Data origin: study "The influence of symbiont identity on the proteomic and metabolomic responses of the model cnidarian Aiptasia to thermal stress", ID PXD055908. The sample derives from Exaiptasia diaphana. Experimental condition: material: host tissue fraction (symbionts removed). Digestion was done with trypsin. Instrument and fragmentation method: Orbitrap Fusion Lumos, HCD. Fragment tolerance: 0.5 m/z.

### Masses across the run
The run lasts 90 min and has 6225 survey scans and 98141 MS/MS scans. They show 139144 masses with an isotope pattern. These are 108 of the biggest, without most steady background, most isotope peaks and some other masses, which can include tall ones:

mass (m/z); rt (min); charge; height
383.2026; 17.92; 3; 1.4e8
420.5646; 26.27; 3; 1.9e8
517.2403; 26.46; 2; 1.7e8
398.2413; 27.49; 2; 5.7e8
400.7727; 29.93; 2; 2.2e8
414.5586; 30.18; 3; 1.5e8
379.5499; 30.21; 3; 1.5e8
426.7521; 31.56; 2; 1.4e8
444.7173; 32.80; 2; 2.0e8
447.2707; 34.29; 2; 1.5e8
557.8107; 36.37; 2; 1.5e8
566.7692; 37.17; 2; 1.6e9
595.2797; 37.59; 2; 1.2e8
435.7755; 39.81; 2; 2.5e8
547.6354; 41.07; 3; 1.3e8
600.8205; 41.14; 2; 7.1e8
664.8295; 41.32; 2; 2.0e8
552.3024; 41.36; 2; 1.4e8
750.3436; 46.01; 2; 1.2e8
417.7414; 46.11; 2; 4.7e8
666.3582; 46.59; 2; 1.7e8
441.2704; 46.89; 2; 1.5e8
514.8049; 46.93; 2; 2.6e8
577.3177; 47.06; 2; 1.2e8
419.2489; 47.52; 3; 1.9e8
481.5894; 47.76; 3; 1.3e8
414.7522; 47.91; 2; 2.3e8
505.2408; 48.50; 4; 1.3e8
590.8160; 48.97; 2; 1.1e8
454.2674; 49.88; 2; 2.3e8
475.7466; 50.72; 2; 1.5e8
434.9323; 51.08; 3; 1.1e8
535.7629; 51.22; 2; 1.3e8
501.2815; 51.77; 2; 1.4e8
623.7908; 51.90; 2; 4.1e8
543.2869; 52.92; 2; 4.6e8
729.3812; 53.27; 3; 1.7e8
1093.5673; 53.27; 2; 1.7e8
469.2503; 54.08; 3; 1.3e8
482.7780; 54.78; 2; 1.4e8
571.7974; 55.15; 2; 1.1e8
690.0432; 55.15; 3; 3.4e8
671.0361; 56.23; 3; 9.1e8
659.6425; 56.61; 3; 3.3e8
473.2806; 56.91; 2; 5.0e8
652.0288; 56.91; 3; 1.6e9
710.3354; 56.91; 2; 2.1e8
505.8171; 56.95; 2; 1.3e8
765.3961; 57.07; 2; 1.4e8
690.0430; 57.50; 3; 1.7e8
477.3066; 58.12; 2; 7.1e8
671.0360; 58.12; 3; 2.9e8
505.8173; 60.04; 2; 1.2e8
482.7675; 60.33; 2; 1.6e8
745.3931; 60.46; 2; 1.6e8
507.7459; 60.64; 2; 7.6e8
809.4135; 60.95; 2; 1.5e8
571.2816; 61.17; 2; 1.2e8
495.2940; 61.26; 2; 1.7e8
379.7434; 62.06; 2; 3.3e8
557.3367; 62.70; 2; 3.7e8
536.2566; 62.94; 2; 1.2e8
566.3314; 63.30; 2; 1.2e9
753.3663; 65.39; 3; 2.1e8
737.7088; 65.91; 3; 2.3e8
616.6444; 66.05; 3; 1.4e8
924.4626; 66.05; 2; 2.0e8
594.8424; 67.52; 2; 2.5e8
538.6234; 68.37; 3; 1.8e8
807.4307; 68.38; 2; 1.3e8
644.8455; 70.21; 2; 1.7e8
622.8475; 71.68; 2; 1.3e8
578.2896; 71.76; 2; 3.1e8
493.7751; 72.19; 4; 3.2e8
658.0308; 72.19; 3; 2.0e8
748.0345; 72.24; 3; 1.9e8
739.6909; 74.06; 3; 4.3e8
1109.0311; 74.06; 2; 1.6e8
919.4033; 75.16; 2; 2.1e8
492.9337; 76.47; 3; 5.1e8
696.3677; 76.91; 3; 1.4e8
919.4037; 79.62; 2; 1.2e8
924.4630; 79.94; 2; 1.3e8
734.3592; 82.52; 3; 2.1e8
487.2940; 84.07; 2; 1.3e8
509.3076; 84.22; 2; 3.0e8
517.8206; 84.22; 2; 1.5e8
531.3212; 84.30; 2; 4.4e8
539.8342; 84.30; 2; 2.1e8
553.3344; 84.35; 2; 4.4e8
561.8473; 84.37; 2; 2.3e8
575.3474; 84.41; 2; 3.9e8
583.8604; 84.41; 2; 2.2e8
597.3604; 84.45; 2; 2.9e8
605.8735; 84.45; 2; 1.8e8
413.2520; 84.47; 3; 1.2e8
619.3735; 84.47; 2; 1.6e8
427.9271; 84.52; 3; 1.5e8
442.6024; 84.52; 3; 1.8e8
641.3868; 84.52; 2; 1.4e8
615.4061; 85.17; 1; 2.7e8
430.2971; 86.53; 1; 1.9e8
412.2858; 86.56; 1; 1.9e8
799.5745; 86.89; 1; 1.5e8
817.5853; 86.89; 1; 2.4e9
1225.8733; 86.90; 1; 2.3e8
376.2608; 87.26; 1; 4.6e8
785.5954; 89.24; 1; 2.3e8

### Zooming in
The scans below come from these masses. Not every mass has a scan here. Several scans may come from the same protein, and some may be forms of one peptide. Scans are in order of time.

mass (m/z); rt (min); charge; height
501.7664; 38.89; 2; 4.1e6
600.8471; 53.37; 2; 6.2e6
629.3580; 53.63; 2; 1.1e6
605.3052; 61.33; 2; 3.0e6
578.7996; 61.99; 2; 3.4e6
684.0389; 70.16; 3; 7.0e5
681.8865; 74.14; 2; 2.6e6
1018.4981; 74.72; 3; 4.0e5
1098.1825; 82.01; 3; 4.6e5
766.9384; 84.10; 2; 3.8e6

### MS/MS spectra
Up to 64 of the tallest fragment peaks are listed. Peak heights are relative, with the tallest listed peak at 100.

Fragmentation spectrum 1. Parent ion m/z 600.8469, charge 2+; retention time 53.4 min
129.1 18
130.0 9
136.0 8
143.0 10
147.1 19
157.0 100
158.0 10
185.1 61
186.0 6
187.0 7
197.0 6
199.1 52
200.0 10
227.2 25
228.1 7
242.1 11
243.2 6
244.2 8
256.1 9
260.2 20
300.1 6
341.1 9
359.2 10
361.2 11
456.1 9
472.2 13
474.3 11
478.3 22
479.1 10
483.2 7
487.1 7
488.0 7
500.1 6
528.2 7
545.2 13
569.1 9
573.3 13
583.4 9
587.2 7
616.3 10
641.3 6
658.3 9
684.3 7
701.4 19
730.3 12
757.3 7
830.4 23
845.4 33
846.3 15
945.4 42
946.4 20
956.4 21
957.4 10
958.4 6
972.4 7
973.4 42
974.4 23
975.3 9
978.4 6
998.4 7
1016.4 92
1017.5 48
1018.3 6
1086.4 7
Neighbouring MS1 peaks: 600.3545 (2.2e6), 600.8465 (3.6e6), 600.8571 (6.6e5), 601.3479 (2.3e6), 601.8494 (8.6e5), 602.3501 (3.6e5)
Candidates:
#1 ALADEQTLVLK [confident]
Protein: Uncharacterized protein (A0A913YIA7)
Interpreted peaks: 129.1 [y1-18]; 147.1 [y1]; 157.0 [a2]; 185.1 [b2]; 242.1 [y2-18]; 256.1 [b3]; 260.2 [y2]; 359.2 [y3]; 472.2 [y4]; 483.2 [b5-17]; 573.3 [y5]; 684.3 [y6-17]; 701.4 [y6]; 830.4 [y7]; 945.4 [y8]; 946.4 [y8 13C]; 998.4 [y9-18]; 1016.4 [y9]; 1017.5 [y9 13C]

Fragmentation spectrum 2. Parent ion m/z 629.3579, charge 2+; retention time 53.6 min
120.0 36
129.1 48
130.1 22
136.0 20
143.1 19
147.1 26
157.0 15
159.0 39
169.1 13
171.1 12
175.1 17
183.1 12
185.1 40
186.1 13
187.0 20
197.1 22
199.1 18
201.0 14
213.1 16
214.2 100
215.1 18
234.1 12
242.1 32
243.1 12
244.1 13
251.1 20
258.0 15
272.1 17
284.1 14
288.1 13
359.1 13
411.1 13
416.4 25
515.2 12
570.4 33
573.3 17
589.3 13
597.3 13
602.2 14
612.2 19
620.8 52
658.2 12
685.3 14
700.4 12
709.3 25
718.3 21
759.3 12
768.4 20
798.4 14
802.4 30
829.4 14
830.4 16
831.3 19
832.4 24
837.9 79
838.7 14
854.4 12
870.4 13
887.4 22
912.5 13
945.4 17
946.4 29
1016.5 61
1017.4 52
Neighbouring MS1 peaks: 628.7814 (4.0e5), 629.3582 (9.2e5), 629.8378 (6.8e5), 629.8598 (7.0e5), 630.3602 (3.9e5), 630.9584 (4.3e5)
Candidates:
#1 ALADE[Carbamidomethyl]QTLVLK [unlikely]
#2 ALAD[Carbamidomethyl]EQTLVLK [unlikely]
#3 [Carbamidomethyl]-ALADEQTLVLK [unlikely]
Protein: Uncharacterized protein (A0A913YIA7), if the peptide is right
Interpreted peaks (best match): 129.1 [y1-18]; 147.1 [y1]; 157.0 [a2]; 185.1 [b2]; 242.1 [y2-18]; 359.1 [y3]; 573.3 [y5]; 685.3 [b6]; 768.4 [b7-18]; 870.4 [y7-17]; 887.4 [y7]

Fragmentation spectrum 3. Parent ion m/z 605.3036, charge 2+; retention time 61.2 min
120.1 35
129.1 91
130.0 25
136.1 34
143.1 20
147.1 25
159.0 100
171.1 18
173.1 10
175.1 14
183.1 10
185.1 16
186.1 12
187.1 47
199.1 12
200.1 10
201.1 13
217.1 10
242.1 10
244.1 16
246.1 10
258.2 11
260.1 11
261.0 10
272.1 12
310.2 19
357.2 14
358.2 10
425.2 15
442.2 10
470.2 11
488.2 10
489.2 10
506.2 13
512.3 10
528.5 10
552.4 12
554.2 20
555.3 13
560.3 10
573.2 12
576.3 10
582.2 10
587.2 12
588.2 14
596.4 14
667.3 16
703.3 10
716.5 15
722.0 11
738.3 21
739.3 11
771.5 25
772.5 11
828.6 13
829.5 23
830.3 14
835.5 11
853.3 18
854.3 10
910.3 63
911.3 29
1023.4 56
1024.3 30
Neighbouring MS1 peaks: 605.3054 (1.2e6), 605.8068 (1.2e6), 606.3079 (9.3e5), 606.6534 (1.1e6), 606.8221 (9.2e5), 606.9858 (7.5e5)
Candidates:
#1 SVLGDAIEDYK [confident]
Protein: Vacuolar ATP synthase subunit E (A0A913WTK4)
Interpreted peaks: 129.1 [y1-18]; 136.1 [Y immonium]; 147.1 [y1]; 159.0 [a2]; 187.1 [b2]; 272.1 [a3]; 310.2 [y2]; 357.2 [b4]; 425.2 [y3]; 512.3 [y9(2+)]; 554.2 [y4]; 596.4 [p-18(2+)]; 667.3 [y5]; 738.3 [y6]; 739.3 [y6 13C]; 853.3 [y7]; 854.3 [y7 13C]; 910.3 [y8]; 911.3 [y8 13C]; 1023.4 [y9]; 1024.3 [y9 13C]

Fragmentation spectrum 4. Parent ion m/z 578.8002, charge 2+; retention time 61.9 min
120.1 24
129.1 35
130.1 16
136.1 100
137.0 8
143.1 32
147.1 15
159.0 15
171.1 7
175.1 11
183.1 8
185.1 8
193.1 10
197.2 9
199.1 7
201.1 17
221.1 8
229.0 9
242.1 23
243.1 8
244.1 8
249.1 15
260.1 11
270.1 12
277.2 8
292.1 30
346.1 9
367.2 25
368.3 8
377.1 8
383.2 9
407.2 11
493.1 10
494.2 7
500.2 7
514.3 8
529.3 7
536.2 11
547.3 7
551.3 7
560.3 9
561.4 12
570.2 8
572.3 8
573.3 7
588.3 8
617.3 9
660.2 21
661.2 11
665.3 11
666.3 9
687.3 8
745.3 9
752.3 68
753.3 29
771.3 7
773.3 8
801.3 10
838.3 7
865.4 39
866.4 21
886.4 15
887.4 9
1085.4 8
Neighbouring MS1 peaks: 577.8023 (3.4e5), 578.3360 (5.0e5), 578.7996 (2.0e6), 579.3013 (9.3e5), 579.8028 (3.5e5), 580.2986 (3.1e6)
Candidates:
#1 AGYLSEEFLK [confident]
Protein: Uncharacterized protein (A0A913XRN7)
Interpreted peaks: 120.1 [F immonium]; 129.1 [b2 or y1-18]; 136.1 [Y immonium]; 147.1 [y1]; 242.1 [y2-18]; 260.1 [y2]; 292.1 [b3]; 377.1 [a4]; 407.2 [y3]; 536.2 [y4]; 665.3 [y5]; 752.3 [y6]; 753.3 [y6 13C]; 865.4 [y7]; 866.4 [y7 13C]; 1085.4 [y9]

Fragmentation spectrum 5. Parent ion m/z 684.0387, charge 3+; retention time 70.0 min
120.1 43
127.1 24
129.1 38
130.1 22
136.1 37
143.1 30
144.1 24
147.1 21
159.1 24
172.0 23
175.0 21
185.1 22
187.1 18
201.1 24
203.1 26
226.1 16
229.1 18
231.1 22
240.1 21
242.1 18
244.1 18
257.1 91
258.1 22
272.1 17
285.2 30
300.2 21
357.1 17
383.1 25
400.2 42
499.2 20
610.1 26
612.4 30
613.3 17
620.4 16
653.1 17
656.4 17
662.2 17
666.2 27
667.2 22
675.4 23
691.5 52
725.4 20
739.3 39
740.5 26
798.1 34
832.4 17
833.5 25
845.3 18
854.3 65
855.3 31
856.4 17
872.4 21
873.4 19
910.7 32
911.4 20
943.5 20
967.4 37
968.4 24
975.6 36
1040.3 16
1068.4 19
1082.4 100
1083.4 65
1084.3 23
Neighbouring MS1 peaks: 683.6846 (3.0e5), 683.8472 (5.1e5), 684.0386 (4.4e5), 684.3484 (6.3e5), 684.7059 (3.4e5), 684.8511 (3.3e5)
Candidates:
#1 TEGPANVYSSTAFLLVKPR [confident]
Protein: FYVE-type domain-containing protein (A0A913WWA4)
Interpreted peaks: 120.1 [F immonium]; 136.1 [Y immonium]; 175.0 [y1]; 203.1 [a2]; 231.1 [b2]; 272.1 [y2]; 357.1 [a4]; 400.2 [y3]; 499.2 [y4]; 610.1 [y11(2+)]; 612.4 [y5]; 691.5 [y12(2+)]; 725.4 [y6]; 798.1 [y14(2+)]; 832.4 [b8]; 833.5 [y15(2+)]; 872.4 [y7]; 910.7 [y17(2+)]; 943.5 [y8]

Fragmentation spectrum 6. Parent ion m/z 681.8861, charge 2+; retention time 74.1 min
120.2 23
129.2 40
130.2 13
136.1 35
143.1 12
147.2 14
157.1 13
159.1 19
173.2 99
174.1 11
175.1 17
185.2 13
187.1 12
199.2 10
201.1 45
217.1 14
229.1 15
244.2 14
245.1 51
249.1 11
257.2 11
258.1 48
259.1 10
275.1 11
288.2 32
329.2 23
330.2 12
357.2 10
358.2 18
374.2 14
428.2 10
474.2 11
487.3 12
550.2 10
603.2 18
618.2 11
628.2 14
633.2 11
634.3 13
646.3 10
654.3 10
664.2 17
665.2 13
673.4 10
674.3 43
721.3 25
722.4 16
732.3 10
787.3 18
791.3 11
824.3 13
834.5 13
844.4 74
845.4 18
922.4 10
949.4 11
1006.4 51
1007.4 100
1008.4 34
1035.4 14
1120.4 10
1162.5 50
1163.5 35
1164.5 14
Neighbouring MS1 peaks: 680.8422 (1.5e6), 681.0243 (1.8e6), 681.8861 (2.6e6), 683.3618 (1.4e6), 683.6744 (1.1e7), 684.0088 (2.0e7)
Candidates:
#1 TVGVGDISFLVQK [confident]
Protein: Lysophospholipid acyltransferase 5 (A0A913YRJ7)
Interpreted peaks: 120.2 [F immonium]; 147.2 [y1]; 173.2 [a2]; 201.1 [b2]; 258.1 [b3]; 275.1 [y2]; 329.2 [a4]; 357.2 [b4]; 374.2 [y3]; 487.3 [y4]; 634.3 [y5]; 721.3 [y6]; 834.5 [y7]; 949.4 [y8]; 1006.4 [y9]; 1162.5 [y11]; 1163.5 [y11 13C]

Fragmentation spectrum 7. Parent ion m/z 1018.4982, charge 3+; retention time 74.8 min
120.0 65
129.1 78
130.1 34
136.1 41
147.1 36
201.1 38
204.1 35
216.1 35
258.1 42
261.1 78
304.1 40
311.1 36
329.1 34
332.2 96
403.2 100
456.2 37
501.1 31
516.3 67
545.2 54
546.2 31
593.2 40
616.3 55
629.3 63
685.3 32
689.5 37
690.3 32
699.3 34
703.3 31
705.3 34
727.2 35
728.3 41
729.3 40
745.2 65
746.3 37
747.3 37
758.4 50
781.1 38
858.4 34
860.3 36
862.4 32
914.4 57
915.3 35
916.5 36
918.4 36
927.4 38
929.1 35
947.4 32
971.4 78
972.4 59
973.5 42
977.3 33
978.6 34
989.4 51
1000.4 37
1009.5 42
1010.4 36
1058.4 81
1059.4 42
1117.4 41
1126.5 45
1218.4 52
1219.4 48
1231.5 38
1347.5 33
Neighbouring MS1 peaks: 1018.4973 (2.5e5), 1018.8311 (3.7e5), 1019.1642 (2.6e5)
Candidates:
#1 KSTEVTVDEQNFLSQEC[Carbamidomethyl]SGGVELLAAGGK [confident]
Protein: Vacuolar ATP synthase subunit E (A0A913WTK4)
Interpreted peaks: 120.0 [F immonium]; 147.1 [y1]; 204.1 [y2]; 216.1 [b2]; 261.1 [y3]; 332.2 [y4]; 403.2 [y5]; 516.3 [y6]; 545.2 [b5]; 616.3 [b11(2+)]; 629.3 [y7]; 745.2 [b7]; 746.3 [b7 13C]; 758.4 [y8]; 860.3 [b8]; 914.4 [y10]; 915.3 [y10 13C]; 918.4 [b16(2+)]; 971.4 [y11]; 972.4 [y11 13C]; 989.4 [b9]; 1058.4 [y12]; 1059.4 [y12 13C]; 1117.4 [b10]; 1218.4 [y13]; 1219.4 [y13 13C]; 1231.5 [b11]; 1347.5 [y14]

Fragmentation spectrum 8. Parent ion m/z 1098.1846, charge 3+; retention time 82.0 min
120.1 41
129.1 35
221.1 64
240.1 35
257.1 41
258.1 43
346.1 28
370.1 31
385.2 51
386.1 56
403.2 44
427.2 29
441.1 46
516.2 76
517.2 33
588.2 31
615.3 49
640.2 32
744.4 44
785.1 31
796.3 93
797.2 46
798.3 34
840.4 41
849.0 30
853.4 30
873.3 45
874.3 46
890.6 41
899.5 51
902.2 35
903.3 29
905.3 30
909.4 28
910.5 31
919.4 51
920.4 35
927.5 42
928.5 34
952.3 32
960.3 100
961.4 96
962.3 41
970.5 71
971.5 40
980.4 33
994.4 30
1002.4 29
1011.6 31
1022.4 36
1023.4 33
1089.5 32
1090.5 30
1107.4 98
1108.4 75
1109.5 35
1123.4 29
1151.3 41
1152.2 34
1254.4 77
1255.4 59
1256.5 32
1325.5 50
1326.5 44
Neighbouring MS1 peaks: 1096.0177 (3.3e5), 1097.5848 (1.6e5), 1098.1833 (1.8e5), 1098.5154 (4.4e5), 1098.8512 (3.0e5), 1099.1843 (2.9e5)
Candidates:
#1 TFNNYRPEEC[Carbamidomethyl]EQQTGLAFFSEEVLQQK [confident]
Protein: Uncharacterized protein (A0A913XRN7)
Interpreted peaks: 120.1 [F immonium]; 221.1 [a2]; 257.1 [y2-18]; 346.1 [b3-17]; 403.2 [y3]; 516.2 [y4]; 517.2 [y4 13C]; 615.3 [y5]; 640.2 [b5]; 744.4 [y6]; 796.3 [b6]; 797.2 [b6 13C]; 849.0 [b13(2+)]; 873.3 [y7]; 899.5 [b14(2+)]; 960.3 [y8]; 1022.4 [b8]; 1107.4 [y9]; 1108.4 [y9 13C]; 1123.4 [a9]; 1151.3 [b9]; 1152.2 [b9 13C]; 1254.4 [y10]; 1255.4 [y10 13C]; 1325.5 [y11]; 1326.5 [y11 13C]

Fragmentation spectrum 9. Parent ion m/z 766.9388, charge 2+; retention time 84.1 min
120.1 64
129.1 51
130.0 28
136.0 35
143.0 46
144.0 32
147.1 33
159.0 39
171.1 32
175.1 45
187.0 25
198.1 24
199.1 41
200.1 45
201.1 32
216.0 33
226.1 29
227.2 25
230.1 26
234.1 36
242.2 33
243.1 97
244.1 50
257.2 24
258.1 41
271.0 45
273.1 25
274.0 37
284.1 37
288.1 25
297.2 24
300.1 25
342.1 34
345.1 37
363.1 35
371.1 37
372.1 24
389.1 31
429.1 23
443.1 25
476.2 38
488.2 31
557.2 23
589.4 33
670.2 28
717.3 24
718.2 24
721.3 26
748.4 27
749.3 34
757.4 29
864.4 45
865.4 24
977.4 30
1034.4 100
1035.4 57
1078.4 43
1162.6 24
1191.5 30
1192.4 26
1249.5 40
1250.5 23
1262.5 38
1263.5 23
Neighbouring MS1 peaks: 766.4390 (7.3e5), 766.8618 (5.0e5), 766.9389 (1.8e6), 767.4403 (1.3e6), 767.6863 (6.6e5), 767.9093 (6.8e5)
Candidates:
#1 GLISQGLFQLLESK [confident]
Protein: Vacuolar ATP synthase subunit E (A0A913WTK4)
Interpreted peaks: 120.1 [F immonium]; 129.1 [y1-18]; 143.0 [a2]; 147.1 [y1]; 171.1 [b2]; 234.1 [y2]; 284.1 [b3]; 363.1 [y3]; 371.1 [b4]; 476.2 [y4]; 589.4 [y5]; 717.3 [y6]; 864.4 [y7]; 865.4 [y7 13C]; 977.4 [y8]; 1034.4 [y9]; 1035.4 [y9 13C]; 1162.6 [y10]; 1249.5 [y11]; 1250.5 [y11 13C]

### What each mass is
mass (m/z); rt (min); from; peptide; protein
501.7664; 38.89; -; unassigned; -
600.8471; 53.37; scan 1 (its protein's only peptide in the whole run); ALADEQTLVLK; Uncharacterized protein (A0A913YIA7) (rests on one peptide)
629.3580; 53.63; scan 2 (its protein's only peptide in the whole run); ALADE[Carbamidomethyl]QTLVLK (only a guess); Uncharacterized protein (A0A913YIA7), if the peptide is right (rests on one peptide)
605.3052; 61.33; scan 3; SVLGDAIEDYK; Vacuolar ATP synthase subunit E (A0A913WTK4)
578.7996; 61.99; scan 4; AGYLSEEFLK; Uncharacterized protein (A0A913XRN7)
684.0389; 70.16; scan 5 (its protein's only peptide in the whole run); TEGPANVYSSTAFLLVKPR; FYVE-type domain-containing protein (A0A913WWA4) (rests on one peptide)
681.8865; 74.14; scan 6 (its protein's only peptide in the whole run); TVGVGDISFLVQK; Lysophospholipid acyltransferase 5 (A0A913YRJ7) (rests on one peptide)
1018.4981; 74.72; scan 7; KSTEVTVDEQNFLSQEC[Carbamidomethyl]SGGVELLAAGGK; Vacuolar ATP synthase subunit E (A0A913WTK4)
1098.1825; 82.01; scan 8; TFNNYRPEEC[Carbamidomethyl]EQQTGLAFFSEEVLQQK; Uncharacterized protein (A0A913XRN7)
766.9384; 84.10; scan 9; GLISQGLFQLLESK; Vacuolar ATP synthase subunit E (A0A913WTK4)

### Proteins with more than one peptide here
- Scans 3, 7 and 9: 3 peptides of Vacuolar ATP synthase subunit E (A0A913WTK4). These scans cover residues 118-131, 146-156 and 161-189 of its 226 residues.
- Scans 4 and 8: 2 peptides of Uncharacterized protein (A0A913XRN7). These scans cover residues 144-153 and 466-492 of its 593 residues.